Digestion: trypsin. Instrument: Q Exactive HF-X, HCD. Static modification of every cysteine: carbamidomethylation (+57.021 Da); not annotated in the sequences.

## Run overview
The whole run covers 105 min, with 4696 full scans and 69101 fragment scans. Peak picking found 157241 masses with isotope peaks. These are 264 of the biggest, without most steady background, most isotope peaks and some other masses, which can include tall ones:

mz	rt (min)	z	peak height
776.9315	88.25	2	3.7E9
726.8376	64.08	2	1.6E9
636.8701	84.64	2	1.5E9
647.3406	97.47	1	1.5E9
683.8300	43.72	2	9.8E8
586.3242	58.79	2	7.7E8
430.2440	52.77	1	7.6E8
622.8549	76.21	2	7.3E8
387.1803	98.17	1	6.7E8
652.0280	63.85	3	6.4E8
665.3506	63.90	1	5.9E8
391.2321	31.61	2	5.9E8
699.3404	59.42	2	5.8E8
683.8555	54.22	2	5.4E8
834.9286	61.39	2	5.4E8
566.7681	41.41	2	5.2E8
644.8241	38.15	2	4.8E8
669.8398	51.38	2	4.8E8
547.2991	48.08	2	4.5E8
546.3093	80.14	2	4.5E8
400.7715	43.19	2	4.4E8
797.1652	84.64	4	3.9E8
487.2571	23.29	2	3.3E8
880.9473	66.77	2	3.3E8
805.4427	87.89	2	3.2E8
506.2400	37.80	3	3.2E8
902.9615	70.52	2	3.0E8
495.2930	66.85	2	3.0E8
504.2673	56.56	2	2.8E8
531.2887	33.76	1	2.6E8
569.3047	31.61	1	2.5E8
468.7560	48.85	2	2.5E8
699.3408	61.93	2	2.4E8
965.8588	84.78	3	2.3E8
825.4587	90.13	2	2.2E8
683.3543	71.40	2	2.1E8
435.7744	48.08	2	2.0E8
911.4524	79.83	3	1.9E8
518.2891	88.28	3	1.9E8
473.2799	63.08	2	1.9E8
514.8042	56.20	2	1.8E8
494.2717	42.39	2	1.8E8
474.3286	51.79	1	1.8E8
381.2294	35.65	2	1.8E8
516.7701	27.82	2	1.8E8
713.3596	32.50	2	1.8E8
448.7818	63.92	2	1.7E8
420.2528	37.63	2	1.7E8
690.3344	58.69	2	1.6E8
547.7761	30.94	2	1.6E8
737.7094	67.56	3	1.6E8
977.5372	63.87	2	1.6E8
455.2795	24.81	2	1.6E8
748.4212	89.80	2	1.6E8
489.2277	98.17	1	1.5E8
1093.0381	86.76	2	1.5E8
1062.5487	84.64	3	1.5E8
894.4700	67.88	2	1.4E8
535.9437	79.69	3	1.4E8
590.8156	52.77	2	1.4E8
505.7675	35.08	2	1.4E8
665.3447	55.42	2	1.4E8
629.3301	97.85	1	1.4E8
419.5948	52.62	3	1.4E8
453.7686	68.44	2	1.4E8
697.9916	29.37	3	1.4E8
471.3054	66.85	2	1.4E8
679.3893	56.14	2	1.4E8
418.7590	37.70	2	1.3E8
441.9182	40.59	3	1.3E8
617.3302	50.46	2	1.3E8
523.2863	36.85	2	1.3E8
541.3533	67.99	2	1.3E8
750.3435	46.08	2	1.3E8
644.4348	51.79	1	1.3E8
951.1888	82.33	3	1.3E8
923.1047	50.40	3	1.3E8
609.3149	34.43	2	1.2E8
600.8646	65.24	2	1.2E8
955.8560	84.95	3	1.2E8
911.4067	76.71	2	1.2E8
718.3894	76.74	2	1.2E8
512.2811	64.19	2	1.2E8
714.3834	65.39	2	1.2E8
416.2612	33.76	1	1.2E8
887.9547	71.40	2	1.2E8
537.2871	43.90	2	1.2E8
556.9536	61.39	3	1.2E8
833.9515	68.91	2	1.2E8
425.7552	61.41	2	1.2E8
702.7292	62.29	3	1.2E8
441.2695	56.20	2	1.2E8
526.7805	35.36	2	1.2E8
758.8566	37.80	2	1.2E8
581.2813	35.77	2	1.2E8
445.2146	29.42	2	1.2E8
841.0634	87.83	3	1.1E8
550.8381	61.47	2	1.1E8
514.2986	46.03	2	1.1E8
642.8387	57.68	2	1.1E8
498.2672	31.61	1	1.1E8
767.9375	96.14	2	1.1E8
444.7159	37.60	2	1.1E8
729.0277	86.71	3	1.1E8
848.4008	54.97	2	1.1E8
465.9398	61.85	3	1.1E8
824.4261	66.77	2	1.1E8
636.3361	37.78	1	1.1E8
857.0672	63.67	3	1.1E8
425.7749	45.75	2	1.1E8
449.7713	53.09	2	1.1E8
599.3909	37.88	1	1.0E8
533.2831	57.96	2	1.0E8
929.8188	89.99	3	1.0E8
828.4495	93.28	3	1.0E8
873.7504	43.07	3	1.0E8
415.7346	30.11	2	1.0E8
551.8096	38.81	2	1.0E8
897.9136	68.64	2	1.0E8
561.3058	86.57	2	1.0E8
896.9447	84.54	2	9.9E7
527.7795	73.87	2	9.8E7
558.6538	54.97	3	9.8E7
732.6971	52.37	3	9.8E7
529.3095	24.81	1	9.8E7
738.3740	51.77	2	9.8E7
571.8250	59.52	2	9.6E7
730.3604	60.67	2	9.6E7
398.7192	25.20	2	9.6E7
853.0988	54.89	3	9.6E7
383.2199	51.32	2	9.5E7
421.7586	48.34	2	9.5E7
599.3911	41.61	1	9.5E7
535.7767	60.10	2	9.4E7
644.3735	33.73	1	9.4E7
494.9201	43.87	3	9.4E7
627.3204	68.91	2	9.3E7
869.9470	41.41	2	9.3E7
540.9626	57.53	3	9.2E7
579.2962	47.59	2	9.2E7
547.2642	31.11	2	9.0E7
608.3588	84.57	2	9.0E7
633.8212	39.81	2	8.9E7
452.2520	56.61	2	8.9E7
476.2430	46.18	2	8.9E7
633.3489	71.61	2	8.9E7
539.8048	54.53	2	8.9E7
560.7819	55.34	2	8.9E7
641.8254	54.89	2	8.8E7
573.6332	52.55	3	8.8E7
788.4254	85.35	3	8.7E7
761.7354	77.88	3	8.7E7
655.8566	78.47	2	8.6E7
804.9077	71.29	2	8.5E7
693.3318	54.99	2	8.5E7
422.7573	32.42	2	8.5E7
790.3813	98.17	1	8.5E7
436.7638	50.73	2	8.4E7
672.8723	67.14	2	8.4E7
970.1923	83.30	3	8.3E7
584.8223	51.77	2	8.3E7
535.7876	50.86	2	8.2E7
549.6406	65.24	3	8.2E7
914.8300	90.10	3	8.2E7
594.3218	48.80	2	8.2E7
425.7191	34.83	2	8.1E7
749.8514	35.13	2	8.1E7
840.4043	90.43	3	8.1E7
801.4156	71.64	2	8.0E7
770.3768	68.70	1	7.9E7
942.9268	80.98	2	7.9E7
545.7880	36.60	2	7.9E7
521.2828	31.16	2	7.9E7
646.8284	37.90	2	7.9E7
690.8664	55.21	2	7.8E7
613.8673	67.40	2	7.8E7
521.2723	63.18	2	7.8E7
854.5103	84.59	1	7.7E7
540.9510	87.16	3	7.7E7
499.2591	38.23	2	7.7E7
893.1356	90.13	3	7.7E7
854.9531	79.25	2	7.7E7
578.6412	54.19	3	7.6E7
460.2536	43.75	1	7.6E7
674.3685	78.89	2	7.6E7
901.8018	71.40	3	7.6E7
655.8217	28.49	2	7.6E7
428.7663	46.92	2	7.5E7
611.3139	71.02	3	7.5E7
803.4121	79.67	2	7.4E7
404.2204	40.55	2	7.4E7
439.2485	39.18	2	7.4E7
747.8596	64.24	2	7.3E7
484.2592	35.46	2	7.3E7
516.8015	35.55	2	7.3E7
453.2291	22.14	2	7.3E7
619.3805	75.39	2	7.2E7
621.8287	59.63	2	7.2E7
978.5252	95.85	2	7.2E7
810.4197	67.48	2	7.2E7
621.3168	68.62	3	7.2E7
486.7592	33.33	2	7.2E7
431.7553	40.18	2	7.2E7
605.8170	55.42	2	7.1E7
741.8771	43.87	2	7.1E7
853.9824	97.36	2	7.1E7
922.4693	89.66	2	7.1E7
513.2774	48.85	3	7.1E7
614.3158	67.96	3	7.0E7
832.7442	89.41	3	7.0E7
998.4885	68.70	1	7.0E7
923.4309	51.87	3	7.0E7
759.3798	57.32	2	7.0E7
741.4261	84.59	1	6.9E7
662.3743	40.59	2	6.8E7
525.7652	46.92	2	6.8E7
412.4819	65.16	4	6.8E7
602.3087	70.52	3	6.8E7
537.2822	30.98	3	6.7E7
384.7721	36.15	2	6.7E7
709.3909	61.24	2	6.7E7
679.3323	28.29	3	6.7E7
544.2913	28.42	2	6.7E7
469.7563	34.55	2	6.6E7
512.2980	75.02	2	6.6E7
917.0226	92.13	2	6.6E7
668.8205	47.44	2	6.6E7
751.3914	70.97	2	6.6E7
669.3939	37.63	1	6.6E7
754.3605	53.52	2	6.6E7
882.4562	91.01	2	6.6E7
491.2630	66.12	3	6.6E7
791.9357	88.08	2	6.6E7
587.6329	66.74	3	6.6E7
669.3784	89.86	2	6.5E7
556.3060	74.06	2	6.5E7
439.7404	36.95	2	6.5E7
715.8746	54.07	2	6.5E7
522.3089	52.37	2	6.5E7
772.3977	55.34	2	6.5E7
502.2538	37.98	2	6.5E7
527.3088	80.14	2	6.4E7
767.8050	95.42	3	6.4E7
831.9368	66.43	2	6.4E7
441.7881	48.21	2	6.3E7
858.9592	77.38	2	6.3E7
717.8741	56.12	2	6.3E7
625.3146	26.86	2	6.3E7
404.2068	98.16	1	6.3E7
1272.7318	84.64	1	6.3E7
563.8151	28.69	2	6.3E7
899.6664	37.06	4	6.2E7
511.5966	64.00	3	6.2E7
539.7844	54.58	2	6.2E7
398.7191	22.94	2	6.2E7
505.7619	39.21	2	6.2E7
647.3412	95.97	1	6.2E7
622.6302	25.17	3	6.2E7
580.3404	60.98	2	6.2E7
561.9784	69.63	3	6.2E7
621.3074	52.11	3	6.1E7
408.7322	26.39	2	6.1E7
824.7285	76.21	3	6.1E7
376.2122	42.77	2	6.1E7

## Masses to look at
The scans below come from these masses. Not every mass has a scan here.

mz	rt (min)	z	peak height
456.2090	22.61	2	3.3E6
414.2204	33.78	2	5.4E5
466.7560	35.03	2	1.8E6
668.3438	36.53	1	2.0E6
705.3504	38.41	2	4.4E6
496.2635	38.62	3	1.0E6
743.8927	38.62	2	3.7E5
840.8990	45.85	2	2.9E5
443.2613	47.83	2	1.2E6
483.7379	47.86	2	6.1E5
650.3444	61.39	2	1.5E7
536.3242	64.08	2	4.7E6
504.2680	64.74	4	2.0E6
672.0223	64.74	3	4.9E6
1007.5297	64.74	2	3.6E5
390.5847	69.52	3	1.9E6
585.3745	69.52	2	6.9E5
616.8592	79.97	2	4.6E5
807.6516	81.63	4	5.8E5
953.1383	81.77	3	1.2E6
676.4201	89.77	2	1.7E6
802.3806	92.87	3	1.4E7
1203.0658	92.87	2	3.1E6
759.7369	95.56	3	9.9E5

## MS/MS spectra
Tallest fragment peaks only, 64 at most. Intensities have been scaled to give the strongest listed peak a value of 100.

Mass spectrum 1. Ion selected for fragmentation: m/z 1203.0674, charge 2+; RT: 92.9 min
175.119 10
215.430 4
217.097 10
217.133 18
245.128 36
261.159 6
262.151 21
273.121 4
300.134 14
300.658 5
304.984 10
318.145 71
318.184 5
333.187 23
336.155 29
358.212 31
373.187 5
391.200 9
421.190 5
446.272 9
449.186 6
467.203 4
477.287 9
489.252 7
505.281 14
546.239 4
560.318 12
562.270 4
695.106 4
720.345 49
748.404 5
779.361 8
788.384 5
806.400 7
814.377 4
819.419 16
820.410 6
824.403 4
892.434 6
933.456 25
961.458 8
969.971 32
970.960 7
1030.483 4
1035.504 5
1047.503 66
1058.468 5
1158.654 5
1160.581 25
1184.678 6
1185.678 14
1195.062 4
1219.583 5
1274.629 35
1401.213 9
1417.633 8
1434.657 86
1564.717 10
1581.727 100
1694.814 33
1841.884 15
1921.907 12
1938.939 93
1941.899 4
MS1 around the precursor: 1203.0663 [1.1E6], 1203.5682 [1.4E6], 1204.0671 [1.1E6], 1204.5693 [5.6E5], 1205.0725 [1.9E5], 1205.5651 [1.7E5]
First choice: FSTMPFLFCNINNVCNLASR
Confidence: 99%
Fragment annotation: 175.12 = y1; 217.10 = b2-18; 245.13 = y2-17; 261.16 = int(FL); 262.15 = y2; 318.15 = b3-18; 333.19 = y3; 336.16 = b3; 358.21 = int(PFL); 421.19 = int(LFC); 446.27 = y4; 449.19 = b4-18; 467.20 = b4; 489.25 = int(MPFL); 505.28 = int(PFLF); 546.24 = b5-18; 560.32 = y5; 720.35 = y6; 779.36 = int(PFLFCN); 806.40 = b7-18; 819.42 = y7; 824.40 = b7; 933.46 = y8; 961.46 = y16-17(2+); 969.97 = y16(2+); 1030.48 = y9-17; 1047.50 = y9; 1160.58 = y10; 1274.63 = y11; 1417.63 = y12-17; 1434.66 = y12; 1564.72 = y13-17; 1581.73 = y13; 1694.81 = y14; 1841.88 = y15; 1921.91 = y16-17; 1938.94 = y16

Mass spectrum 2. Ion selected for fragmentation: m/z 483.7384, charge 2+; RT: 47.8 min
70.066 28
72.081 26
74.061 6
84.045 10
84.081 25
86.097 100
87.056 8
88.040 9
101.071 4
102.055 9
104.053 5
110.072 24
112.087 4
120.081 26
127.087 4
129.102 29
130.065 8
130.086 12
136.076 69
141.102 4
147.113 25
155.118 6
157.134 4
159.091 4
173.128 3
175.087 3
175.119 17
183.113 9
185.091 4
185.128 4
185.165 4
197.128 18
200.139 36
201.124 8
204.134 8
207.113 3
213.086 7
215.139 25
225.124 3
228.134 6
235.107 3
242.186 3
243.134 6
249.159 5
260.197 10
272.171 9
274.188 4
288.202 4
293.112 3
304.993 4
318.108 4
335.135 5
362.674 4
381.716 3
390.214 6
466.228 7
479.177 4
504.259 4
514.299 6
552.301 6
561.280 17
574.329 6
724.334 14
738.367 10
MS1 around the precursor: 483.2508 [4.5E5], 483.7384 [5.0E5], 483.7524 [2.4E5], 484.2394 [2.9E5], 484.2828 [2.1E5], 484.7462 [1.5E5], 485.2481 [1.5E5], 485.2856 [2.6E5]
First choice: ELYGNWGK
Confidence: 90%
Fragment annotation: 84.05 = imm. E-18; 84.08 = imm. K-17; 86.10 = imm. L/I; 87.06 = imm. N; 102.06 = a1; 129.10 = y1-18; 130.09 = y1-17; 136.08 = imm. Y; 147.11 = y1; 159.09 = imm. W; 204.13 = y2; 215.14 = a2; 225.12 = b2-18; 243.13 = b2; 335.14 = int(YGN); 362.67 = y6(2+); 390.21 = y3; 504.26 = y4; 561.28 = y5; 724.33 = y6

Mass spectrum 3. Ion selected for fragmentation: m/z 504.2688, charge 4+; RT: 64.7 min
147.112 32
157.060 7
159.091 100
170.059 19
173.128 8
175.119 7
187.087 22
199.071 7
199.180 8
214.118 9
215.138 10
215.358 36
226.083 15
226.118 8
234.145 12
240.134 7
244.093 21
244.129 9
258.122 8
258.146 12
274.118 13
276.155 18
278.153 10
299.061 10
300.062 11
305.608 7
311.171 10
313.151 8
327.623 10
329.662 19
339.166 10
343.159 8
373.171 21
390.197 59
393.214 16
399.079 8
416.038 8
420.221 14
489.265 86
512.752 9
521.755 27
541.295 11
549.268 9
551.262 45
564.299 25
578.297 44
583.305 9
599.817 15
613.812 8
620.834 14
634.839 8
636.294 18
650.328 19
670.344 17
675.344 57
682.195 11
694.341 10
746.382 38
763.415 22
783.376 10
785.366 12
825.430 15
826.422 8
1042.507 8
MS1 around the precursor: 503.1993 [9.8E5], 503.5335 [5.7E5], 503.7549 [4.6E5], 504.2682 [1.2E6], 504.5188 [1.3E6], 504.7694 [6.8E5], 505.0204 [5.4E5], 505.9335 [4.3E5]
First choice: SDKPLEDKEIIAWVNEK
Confidence: 99%
Fragment annotation: 147.11 = y1; 159.09 = imm. W; 187.09 = y3-17(2+); 214.12 = int(VN); 226.08 = int(NE-18); 244.09 = int(NE); 244.13 = int(DK); 258.12 = int(AW); 258.15 = y2-18; 276.16 = y2; 313.15 = b3-18; 329.66 = y5-17(2+); 343.16 = int(VNE); 373.17 = y3-17; 390.20 = y3; 489.27 = y4; 512.75 = b9-18(2+); 521.76 = b9(2+); 541.30 = b5; 578.30 = b10(2+); 583.31 = int(PLEDK); 634.84 = b11(2+); 670.34 = b6; 675.34 = y5; 746.38 = y6; 785.37 = b7; 1042.51 = b9

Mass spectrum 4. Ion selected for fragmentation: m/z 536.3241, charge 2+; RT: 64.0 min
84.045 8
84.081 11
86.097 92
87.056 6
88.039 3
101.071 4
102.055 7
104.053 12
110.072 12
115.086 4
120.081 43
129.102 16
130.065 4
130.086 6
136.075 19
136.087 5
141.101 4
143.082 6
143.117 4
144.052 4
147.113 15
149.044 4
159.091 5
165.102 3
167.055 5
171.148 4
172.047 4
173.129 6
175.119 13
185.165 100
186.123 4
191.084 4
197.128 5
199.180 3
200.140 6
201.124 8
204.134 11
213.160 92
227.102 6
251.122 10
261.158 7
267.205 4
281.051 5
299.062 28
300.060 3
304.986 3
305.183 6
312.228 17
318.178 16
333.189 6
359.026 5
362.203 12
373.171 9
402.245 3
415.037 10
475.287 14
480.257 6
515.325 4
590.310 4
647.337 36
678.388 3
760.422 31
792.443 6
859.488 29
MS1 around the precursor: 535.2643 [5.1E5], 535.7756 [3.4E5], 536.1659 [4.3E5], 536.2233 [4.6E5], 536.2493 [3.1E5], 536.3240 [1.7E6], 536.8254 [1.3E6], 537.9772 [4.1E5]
First choice: VLVIGDLGTGK
Confidence: 99%
Fragment annotation: 84.08 = imm. K-17; 86.10 = imm. L/I; 88.04 = imm. D; 129.10 = y1-18; 130.09 = y1-17; 147.11 = y1; 185.17 = a2; 186.12 = y2-18; 204.13 = y2; 213.16 = b2; 305.18 = y3; 312.23 = b3; 362.20 = y4; 475.29 = y5; 590.31 = y6; 647.34 = y7; 760.42 = y8; 859.49 = y9

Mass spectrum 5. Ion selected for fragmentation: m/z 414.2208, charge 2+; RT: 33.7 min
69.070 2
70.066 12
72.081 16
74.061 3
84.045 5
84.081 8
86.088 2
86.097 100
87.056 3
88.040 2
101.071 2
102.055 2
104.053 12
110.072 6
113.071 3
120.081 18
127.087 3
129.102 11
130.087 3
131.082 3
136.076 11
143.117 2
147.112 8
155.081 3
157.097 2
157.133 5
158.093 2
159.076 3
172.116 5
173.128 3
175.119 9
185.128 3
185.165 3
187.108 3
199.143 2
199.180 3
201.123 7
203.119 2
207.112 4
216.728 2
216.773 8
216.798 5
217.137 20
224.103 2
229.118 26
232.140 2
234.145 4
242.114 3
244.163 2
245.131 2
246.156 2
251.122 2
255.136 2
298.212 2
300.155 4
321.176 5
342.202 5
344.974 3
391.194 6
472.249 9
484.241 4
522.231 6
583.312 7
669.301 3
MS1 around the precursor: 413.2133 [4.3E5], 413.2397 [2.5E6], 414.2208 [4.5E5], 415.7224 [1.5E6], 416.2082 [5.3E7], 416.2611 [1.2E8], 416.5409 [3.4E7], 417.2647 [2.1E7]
First choice: MIVYSSK
Confidence: 90%
Fragment annotation: 72.08 = imm. V; 84.08 = imm. K-17; 86.10 = imm. L/I; 104.05 = imm. M; 129.10 = y1-18; 130.09 = y1-17; 136.08 = imm. Y; 147.11 = y1; 217.14 = a2; 234.15 = y2; 245.13 = b2; 321.18 = y3; 484.24 = y4; 583.31 = y5

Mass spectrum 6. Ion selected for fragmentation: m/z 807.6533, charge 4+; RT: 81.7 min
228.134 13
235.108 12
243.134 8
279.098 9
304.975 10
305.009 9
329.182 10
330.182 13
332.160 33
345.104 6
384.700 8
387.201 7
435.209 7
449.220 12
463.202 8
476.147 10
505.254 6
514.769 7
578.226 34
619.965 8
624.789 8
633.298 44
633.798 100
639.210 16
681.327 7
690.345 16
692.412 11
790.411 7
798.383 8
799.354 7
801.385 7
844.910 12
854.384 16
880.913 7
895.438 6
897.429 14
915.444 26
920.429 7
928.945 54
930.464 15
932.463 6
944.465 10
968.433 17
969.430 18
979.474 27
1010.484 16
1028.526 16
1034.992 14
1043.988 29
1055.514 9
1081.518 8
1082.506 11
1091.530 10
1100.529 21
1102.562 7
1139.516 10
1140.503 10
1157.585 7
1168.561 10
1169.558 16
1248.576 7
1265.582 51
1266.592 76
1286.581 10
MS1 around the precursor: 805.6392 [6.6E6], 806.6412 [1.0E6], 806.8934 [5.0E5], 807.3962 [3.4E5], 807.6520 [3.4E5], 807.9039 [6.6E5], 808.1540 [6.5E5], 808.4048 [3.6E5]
First choice: VQAGDTLTEILETPATEEQEKE[Methyl]HMTWVK
Confidence: 15%
Could also be: VQAGDTLTEILETPATE[Methyl]EQEKEHMTWVK [5%]; VQAGDTLTEILETPATEE[Methyl]QEKEHMTWVK [5%]; VQAGDTLTEILETPATEEQE[Methyl]KEHMTWVK [5%]
Fragment annotation for the first candidate: 228.13 = b2; 387.20 = int(TWV); 844.91 = y13(2+); 897.43 = b9-18; 915.44 = b9; 920.43 = y15-17(2+); 928.95 = y15(2+); 944.47 = y7; 979.47 = y16(2+); 1028.53 = b10; 1034.99 = y17-18(2+); 1043.99 = y17(2+); 1091.53 = y18-18(2+); 1100.53 = y18(2+)

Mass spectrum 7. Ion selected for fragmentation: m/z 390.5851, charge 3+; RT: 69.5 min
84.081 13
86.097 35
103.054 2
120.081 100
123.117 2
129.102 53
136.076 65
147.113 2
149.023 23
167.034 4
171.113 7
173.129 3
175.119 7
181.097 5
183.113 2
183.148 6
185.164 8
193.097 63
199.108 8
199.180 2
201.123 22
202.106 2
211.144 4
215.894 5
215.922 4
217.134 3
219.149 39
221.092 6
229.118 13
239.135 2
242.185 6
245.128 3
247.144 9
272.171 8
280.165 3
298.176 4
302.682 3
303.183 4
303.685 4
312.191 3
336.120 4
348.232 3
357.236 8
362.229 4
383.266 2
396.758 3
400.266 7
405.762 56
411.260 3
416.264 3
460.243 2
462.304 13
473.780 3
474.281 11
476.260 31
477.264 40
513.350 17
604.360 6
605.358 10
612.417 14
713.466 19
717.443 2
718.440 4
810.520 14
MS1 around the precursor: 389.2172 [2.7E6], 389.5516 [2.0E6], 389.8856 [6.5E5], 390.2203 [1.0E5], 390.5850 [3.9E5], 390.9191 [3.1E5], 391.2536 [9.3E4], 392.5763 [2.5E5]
First choice: FVLPTVLKPR
Confidence: 99%
Fragment annotation: 84.08 = imm. K-17; 86.10 = imm. L/I; 120.08 = imm. F; 171.11 = int(PT-28); 173.13 = int(TV-28); 175.12 = y1; 181.10 = int(PT-18); 183.11 = int(TV-18); 183.15 = int(LP-28); 199.11 = int(PT); 201.12 = int(TV); 211.14 = int(LP); 219.15 = a2; 242.19 = int(LK); 247.14 = b2; 272.17 = y2; 280.17 = int(PTV-18); 298.18 = int(PTV); 312.19 = int(LPT); 348.23 = y6-18(2+); 357.24 = y6(2+); 396.76 = y7-18(2+); 400.27 = y3; 405.76 = y7(2+); 411.26 = int(VLPT); 462.30 = y8(2+); 513.35 = y4; 612.42 = y5; 713.47 = y6; 810.52 = y7
Another precursor seems to contribute: GYDLLKPFGR, 3+, precursor 389.22. Ions: 221.09 = b2; 336.12 = b3; 476.26 = y4; 604.36 = y5; 717.44 = y6

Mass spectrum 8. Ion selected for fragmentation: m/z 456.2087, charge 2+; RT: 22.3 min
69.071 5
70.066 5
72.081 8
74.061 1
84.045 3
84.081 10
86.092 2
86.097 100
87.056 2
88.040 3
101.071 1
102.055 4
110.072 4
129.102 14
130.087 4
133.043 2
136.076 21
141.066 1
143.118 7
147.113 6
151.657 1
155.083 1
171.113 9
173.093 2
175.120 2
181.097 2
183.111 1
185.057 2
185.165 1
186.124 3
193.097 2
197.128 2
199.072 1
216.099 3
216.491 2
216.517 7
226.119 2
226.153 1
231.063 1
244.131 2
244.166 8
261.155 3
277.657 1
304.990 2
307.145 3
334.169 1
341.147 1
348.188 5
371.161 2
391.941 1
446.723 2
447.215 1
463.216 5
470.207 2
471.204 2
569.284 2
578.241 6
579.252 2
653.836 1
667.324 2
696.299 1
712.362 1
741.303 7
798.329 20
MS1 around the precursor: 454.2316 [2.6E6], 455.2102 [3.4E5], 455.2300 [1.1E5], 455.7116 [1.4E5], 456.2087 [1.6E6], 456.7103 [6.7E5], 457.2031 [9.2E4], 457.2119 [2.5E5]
First choice: IGYDDSNK
Confidence: 99%
Fragment annotation: 84.08 = imm. K-17; 86.10 = imm. L/I; 87.06 = imm. N; 88.04 = imm. D; 129.10 = y1-18; 130.09 = y1-17; 136.08 = imm. Y; 143.12 = a2; 147.11 = y1; 171.11 = b2; 231.06 = int(DD); 244.13 = y2-17; 261.16 = y2; 348.19 = y3; 371.16 = y6(2+); 463.22 = y4; 578.24 = y5; 741.30 = y6; 798.33 = y7

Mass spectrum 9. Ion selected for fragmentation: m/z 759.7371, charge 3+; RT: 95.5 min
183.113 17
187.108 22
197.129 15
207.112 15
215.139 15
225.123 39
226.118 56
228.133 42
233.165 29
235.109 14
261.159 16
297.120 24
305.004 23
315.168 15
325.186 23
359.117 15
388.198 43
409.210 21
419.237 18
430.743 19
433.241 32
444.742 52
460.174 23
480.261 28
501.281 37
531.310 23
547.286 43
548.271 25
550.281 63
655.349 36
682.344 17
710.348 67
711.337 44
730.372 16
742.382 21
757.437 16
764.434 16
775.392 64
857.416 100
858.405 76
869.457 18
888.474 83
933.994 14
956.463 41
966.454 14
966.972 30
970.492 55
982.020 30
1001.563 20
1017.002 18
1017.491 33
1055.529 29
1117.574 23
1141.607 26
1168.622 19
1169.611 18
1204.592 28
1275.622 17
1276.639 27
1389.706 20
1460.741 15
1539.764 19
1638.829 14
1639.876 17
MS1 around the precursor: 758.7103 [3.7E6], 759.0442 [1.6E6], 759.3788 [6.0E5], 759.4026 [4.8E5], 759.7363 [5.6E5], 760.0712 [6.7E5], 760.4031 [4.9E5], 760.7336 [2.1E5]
First choice: GAVSPQVVEEILVYFDKPMR
Confidence: 90%
Fragment annotation: 228.13 = b3; 315.17 = b4; 388.20 = y6-18(2+); 531.31 = y4; 775.39 = y6-18; 869.46 = y14(2+); 956.46 = y7; 982.02 = y16(2+); 1055.53 = y8; 1168.62 = y9; 1539.76 = y12; 1638.83 = y13

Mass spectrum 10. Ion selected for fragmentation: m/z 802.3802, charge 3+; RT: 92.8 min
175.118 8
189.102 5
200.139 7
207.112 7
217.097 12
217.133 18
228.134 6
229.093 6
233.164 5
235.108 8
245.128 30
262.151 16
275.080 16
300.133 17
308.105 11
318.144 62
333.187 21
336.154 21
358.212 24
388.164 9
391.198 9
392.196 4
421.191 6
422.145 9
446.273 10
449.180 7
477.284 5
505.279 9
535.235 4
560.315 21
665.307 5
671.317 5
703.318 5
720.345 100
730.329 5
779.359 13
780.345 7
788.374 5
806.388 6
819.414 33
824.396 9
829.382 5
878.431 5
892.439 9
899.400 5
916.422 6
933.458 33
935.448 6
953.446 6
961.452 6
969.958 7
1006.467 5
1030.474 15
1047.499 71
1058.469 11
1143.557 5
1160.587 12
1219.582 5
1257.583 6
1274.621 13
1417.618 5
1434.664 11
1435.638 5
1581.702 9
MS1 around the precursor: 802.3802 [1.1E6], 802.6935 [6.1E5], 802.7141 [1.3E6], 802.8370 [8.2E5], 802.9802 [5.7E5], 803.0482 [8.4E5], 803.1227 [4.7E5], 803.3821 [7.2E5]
The same neutral mass as scan 1, in a different charge state and at about the same time. The peaks in common include that scan's y7, y8, y9, y10, y11, y12, y13 and y16(2+).
First choice: FSTMPFLFCNINNVCNLASR
Confidence: 99%
Fragment annotation: 175.12 = y1; 200.14 = int(NI-28); 207.11 = a2; 217.10 = b2-18; 228.13 = int(NI); 229.09 = int(NN); 235.11 = b2; 245.13 = y2-17; 262.15 = y2; 275.08 = int(CN); 308.11 = int(FC); 318.14 = b3-18; 333.19 = y3; 336.15 = b3; 358.21 = int(PFL); 388.16 = int(CNI); 421.19 = int(LFC); 446.27 = y4; 449.18 = b4-18; 505.28 = int(PFLF); 535.24 = int(LFCN); 560.32 = y5; 665.31 = int(PFLFC); 703.32 = y6-17; 720.35 = y6; 806.39 = b7-18; 819.41 = y7; 824.40 = b7; 916.42 = y8-17; 933.46 = y8; 953.45 = b8-18; 961.45 = y16-17(2+); 969.96 = y16(2+); 1030.47 = y9-17; 1047.50 = y9; 1143.56 = y10-17; 1160.59 = y10; 1257.58 = y11-17; 1274.62 = y11; 1417.62 = y12-17; 1434.66 = y12; 1581.70 = y13

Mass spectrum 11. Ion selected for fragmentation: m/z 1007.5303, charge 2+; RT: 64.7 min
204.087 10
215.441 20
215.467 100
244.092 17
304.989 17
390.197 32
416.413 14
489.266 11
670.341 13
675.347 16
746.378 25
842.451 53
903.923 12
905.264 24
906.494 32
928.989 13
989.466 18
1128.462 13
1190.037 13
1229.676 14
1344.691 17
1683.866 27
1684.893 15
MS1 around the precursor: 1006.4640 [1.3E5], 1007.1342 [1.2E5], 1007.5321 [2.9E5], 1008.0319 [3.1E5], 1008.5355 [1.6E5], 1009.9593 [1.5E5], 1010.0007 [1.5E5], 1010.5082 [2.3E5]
Same neutral mass as scan 3, in a different charge state and at about the same time. Recurring here: that scan's b6, y3, y4, y5 and y6.
First choice: SDKPLEDKEIIAWVNEK
Confidence: 99%
Fragment annotation: 244.09 = int(NE); 390.20 = y3; 489.27 = y4; 670.34 = b6; 675.35 = y5; 746.38 = y6; 842.45 = y14(2+); 906.49 = y15(2+); 1229.68 = y10; 1344.69 = y11; 1683.87 = y14

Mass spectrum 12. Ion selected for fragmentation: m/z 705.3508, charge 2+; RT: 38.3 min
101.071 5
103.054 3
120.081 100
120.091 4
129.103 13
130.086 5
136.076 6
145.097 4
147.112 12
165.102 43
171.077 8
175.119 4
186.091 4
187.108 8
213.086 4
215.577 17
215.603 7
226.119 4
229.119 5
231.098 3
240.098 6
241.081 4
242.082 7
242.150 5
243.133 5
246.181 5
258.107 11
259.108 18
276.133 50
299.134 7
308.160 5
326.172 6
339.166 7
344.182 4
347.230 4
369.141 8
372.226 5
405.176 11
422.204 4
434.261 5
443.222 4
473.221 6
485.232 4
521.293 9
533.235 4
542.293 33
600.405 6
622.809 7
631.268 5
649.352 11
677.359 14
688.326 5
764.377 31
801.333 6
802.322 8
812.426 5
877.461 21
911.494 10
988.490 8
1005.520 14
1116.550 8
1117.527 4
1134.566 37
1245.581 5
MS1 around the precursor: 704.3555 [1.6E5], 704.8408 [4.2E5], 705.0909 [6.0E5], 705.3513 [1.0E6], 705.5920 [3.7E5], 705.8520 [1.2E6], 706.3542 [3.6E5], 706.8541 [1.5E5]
First choice: FQEQIDQSSTVK
Confidence: 99%
Fragment annotation: 101.07 = imm. Q; 120.08 = imm. F; 129.10 = y1-18; 130.09 = y1-17; 147.11 = y1; 229.12 = int(ID); 240.10 = int(QE-18); 242.15 = int(QI); 246.18 = y2; 258.11 = int(QE); 259.11 = b2-17; 276.13 = b2; 347.23 = y3; 405.18 = b3; 434.26 = y4; 485.23 = int(QIDQ); 521.29 = y5; 533.24 = b4; 622.81 = y11-18(2+); 649.35 = y6; 764.38 = y7; 877.46 = y8; 988.49 = y9-17; 1005.52 = y9; 1116.55 = y10-18; 1117.53 = y10-17; 1134.57 = y10; 1245.58 = b11-18

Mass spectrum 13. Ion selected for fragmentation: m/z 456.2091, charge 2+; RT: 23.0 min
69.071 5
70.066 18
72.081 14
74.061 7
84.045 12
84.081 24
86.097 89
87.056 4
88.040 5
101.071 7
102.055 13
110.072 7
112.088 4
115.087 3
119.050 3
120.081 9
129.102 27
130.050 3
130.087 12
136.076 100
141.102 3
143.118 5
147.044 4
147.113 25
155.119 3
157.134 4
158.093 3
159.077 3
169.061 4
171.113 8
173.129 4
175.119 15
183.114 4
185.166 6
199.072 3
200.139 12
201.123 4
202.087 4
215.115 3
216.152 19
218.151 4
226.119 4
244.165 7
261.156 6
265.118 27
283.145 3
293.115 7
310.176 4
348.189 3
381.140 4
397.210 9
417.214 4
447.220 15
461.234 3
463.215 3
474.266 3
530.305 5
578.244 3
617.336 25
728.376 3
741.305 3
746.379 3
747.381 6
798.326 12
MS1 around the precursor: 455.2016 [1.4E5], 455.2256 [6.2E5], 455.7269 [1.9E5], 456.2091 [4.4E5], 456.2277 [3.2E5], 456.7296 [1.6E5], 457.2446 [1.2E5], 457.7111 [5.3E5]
The same precursor as scan 8. Recurring here: that scan's b2, y1, y2, y3, y4, y5, y6 and y7.
First choice: IGYDDSNK
Confidence: 99%
Fragment annotation: 84.08 = imm. K-17; 86.10 = imm. L/I; 87.06 = imm. N; 88.04 = imm. D; 129.10 = y1-18; 130.09 = y1-17; 136.08 = imm. Y; 143.12 = a2; 147.11 = y1; 171.11 = b2; 261.16 = y2; 348.19 = y3; 463.22 = y4; 578.24 = y5; 741.31 = y6; 798.33 = y7

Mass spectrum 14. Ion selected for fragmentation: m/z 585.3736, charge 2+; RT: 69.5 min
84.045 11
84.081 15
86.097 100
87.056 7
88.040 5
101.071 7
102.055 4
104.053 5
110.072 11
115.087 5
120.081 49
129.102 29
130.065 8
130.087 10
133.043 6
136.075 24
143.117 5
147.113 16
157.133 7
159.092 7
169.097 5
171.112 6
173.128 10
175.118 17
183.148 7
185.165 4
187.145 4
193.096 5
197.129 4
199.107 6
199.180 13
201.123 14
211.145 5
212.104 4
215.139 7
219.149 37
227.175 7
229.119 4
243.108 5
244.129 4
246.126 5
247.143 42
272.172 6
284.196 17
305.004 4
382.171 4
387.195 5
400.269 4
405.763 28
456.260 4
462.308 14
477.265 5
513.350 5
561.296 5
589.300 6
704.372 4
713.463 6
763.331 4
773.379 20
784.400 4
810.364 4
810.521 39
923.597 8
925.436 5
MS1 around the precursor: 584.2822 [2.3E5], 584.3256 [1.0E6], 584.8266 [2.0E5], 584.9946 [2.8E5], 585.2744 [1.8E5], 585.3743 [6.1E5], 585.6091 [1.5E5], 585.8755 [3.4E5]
Same neutral mass as scan 7, in a different charge state and at about the same time. Recurring here: that scan's y1, y2, y3, y4, y6, y7, y7(2+) and y8(2+).
First choice: FVLPTVLKPR
Confidence: 99%
Fragment annotation: 84.08 = imm. K-17; 86.10 = imm. L/I; 120.08 = imm. F; 171.11 = int(PT-28); 173.13 = int(TV-28); 175.12 = y1; 183.15 = int(LP-28); 199.11 = int(PT); 201.12 = int(TV); 211.15 = int(LP); 219.15 = a2; 247.14 = b2; 272.17 = y2; 400.27 = y3; 405.76 = y7(2+); 462.31 = y8(2+); 513.35 = y4; 713.46 = y6; 810.52 = y7; 923.60 = y8

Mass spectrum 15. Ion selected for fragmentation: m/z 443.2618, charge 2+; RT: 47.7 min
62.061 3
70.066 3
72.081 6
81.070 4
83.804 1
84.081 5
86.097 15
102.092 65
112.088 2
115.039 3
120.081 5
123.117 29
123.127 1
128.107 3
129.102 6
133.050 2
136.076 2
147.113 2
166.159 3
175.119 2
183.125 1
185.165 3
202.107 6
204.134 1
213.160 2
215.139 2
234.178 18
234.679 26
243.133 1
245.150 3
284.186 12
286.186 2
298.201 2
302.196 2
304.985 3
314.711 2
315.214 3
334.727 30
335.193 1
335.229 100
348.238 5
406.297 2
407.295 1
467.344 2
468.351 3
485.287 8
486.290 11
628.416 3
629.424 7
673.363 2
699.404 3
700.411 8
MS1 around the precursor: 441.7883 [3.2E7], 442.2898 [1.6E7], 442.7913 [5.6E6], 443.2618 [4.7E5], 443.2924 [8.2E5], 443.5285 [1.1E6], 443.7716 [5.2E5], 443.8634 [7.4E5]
First choice: unassigned

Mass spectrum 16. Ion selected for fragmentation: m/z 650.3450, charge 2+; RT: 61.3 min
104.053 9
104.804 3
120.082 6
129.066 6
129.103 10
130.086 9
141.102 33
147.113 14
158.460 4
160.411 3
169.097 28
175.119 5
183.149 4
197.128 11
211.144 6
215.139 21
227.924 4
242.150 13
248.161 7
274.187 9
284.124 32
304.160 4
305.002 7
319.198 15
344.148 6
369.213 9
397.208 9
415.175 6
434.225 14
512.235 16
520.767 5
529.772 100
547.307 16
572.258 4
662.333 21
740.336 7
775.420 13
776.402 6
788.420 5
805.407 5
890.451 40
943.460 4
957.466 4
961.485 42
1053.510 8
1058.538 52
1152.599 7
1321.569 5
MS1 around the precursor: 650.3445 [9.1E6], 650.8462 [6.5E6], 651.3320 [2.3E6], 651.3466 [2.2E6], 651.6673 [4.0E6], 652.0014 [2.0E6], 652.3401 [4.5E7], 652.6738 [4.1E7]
First choice: AGLPADIDIDATK
Confidence: 99%
Fragment annotation: 129.07 = b2; 129.10 = y1-18; 130.09 = y1-17; 141.10 = int(PA-28); 147.11 = y1; 169.10 = int(PA); 183.15 = int(LP-28); 211.14 = int(LP); 242.15 = b3; 248.16 = y2; 284.12 = int(PAD); 319.20 = y3; 344.15 = int(DID); 397.21 = int(LPAD); 434.23 = y4; 512.24 = int(PADID); 520.77 = y10-18(2+); 529.77 = y10(2+); 547.31 = y5; 662.33 = y6; 775.42 = y7; 890.45 = y8; 961.49 = y9; 1058.54 = y10

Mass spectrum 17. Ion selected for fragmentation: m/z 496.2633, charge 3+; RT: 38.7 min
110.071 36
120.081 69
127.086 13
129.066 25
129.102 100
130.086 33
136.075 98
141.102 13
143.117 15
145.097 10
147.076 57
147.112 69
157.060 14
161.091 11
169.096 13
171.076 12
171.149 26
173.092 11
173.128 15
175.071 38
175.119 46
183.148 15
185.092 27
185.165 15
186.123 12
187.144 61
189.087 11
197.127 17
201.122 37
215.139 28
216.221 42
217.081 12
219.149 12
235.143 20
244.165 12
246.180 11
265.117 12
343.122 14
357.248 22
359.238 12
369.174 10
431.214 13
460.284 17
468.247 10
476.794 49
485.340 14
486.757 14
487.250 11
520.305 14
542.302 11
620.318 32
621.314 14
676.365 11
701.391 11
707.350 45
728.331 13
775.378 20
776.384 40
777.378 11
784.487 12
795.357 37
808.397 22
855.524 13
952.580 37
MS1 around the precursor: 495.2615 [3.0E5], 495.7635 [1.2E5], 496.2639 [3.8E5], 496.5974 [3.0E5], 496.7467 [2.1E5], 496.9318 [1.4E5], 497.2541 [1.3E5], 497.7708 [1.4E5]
First choice: SSGDTSPVEAAKPLK
Confidence: 99%
Fragment annotation: 129.10 = y1-18; 130.09 = y1-17; 147.08 = a2; 147.11 = y1; 157.06 = b2-18; 175.07 = b2; 357.25 = y3; 468.25 = int(PVEAA); 476.79 = y9(2+); 485.34 = y4; 520.31 = y10(2+); 855.52 = y8; 952.58 = y9

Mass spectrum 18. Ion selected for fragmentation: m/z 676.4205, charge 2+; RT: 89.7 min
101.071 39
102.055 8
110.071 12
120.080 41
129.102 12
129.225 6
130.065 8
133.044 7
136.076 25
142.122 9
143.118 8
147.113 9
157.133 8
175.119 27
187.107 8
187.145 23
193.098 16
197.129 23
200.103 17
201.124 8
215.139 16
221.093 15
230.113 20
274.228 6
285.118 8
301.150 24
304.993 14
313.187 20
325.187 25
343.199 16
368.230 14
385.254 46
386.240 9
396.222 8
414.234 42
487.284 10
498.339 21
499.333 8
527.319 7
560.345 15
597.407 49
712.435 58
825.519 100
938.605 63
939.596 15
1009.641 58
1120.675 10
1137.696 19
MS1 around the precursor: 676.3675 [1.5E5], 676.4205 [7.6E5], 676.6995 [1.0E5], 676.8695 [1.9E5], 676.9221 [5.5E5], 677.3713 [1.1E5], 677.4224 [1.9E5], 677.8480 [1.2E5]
First choice: LTQAILDVLPLR
Confidence: 99%
Fragment annotation: 101.07 = imm. Q; 175.12 = y1; 187.15 = a2; 197.13 = b2-18; 200.10 = int(QA); 215.14 = b2; 230.11 = int(TQ); 301.15 = int(TQA); 313.19 = int(QAI); 325.19 = b3-18; 343.20 = b3; 368.23 = y3-17; 385.25 = y3; 386.24 = a4; 396.22 = b4-18; 414.23 = b4; 498.34 = y4; 527.32 = b5; 560.35 = y10-18(2+); 597.41 = y5; 712.44 = y6; 825.52 = y7; 938.61 = y8; 1009.64 = y9; 1120.68 = y10-17; 1137.70 = y10

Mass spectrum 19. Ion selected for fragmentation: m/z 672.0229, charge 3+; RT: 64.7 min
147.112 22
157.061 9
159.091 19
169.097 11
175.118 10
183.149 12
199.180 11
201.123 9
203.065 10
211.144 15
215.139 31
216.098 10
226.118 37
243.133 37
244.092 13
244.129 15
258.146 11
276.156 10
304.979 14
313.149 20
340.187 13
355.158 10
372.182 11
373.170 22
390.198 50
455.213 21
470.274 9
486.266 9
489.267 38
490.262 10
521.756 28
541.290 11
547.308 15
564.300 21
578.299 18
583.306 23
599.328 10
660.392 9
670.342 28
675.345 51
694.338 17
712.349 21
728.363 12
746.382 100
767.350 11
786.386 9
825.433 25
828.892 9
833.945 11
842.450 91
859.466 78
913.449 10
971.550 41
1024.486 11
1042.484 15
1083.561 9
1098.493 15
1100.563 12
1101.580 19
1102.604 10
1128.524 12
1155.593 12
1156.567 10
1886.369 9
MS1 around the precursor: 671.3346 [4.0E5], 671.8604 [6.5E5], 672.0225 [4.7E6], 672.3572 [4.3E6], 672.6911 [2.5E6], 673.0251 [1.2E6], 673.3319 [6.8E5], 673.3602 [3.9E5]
Same neutral mass as scan 3, in a different charge state and at about the same time. Recurring here: that scan's b9(2+), b10(2+), y1, y2, y3, y4, y5 and y6.
First choice: SDKPLEDKEIIAWVNEK
Confidence: 99%
Fragment annotation: 147.11 = y1; 159.09 = imm. W; 183.15 = int(PL-28); 203.07 = b2; 211.14 = int(PL); 215.14 = int(LE-28); 216.10 = int(NE-28); 243.13 = int(LE); 244.09 = int(NE); 244.13 = int(DK); 258.15 = y2-18; 276.16 = y2; 313.15 = b3-18; 340.19 = int(PLE); 372.18 = y3-18; 373.17 = y3-17; 390.20 = y3; 455.21 = int(PLED); 470.27 = int(IAWV); 489.27 = y4; 521.76 = b9(2+); 541.29 = b5; 578.30 = b10(2+); 583.31 = int(PLEDK); 670.34 = b6; 675.35 = y5; 712.35 = int(PLEDKE); 728.36 = y6-18; 746.38 = y6; 767.35 = b7-18; 833.95 = y14-17(2+); 842.45 = y14(2+); 859.47 = y7; 913.45 = b8; 1024.49 = b9-18; 1101.58 = y9; 1155.59 = b10

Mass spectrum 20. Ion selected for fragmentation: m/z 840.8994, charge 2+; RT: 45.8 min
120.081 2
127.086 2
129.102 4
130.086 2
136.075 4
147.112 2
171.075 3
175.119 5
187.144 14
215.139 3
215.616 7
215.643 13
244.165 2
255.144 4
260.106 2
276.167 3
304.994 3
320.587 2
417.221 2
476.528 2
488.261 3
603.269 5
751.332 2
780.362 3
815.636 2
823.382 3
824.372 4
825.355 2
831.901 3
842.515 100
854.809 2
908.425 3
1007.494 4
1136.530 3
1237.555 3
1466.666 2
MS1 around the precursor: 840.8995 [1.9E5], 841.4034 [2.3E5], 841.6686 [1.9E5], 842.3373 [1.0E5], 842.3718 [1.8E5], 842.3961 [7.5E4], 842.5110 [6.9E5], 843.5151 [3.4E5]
First choice: none found

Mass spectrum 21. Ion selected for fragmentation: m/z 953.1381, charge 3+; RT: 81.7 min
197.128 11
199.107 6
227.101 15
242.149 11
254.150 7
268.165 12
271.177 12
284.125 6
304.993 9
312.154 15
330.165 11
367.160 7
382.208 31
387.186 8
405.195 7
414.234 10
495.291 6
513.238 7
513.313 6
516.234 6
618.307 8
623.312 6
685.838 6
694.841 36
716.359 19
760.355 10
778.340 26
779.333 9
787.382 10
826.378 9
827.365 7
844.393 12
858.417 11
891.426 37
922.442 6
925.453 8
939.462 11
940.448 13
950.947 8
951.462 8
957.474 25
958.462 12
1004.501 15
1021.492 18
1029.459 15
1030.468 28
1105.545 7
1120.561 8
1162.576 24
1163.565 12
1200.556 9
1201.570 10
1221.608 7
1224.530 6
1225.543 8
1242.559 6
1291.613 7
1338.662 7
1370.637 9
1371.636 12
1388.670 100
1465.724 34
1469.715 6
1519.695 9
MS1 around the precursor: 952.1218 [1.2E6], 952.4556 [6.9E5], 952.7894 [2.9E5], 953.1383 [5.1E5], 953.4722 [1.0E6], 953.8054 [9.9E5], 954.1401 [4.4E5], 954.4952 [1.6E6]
First choice: ATLQVGNCLPVGQMPEGTIICNVEEK
Confidence: 99%
Fragment annotation: 197.13 = int(PV); 199.11 = int(PE-28); 227.10 = int(PE); 242.15 = int(LQ); 254.15 = int(PVG); 268.17 = b3-18; 382.21 = int(PVGQ); 387.19 = y3-18; 405.20 = y3; 414.23 = b4; 495.29 = b5-18; 618.31 = y5; 685.84 = y12-18(2+); 694.84 = y12(2+); 760.36 = y13(2+); 778.34 = y6; 826.38 = b8-18; 827.37 = b8-17; 844.39 = b8; 891.43 = y7; 939.46 = b9-18; 940.45 = b9-17; 950.95 = y17(2+); 957.47 = b9; 1004.50 = y8; 1105.55 = y9; 1162.58 = y10; 1291.61 = y11; 1338.66 = b13; 1370.64 = y12-18; 1371.64 = y12-17; 1388.67 = y12; 1469.72 = b14; 1519.70 = y13

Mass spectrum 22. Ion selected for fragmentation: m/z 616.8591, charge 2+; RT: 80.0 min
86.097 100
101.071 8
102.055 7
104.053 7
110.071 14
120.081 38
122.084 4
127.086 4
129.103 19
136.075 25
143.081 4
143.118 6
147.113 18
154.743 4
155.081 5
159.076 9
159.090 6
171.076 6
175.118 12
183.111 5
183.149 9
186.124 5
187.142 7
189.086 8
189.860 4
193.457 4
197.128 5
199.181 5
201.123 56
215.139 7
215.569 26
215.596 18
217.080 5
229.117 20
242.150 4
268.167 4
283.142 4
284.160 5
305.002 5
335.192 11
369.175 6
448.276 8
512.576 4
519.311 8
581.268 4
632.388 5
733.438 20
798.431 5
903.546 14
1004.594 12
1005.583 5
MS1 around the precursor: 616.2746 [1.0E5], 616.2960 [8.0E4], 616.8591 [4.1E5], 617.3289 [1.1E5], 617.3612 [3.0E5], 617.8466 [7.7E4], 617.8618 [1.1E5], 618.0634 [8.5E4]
First choice: DLTGLTLALTSK
Confidence: 99%
Fragment annotation: 86.10 = imm. L/I; 129.10 = y1-18; 147.11 = y1; 159.08 = int(TG); 171.08 = int(TS-18); 187.14 = int(LT-28); 189.09 = int(TS); 197.13 = int(LT-18); 201.12 = a2; 215.14 = int(LT); 229.12 = b2; 335.19 = y3; 369.18 = b4-18; 448.28 = y4; 519.31 = y5; 632.39 = y6; 733.44 = y7; 903.55 = y9; 1004.59 = y10

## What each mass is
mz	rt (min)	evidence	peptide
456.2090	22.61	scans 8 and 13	IGYDDSNK
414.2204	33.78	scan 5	MIVYSSK
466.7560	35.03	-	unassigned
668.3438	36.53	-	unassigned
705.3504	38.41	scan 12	FQEQIDQSSTVK
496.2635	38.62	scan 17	SSGDTSPVEAAKPLK
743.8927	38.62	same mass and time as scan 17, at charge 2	SSGDTSPVEAAKPLK
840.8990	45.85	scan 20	unassigned
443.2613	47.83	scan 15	unassigned
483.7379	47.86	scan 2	ELYGNWGK
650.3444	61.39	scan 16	AGLPADIDIDATK
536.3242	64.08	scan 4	VLVIGDLGTGK
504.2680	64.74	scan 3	SDKPLEDKEIIAWVNEK
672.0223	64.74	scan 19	SDKPLEDKEIIAWVNEK
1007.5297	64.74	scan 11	SDKPLEDKEIIAWVNEK
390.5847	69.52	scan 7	FVLPTVLKPR
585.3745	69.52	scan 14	FVLPTVLKPR
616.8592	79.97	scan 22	DLTGLTLALTSK
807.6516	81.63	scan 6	VQAGDTLTEILETPATEEQEKE[Methyl]HMTWVK (only a guess)
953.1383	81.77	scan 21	ATLQVGNCLPVGQMPEGTIICNVEEK
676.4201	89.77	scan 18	LTQAILDVLPLR
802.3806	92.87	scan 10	FSTMPFLFCNINNVCNLASR
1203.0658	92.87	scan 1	FSTMPFLFCNINNVCNLASR
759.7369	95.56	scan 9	GAVSPQVVEEILVYFDKPMR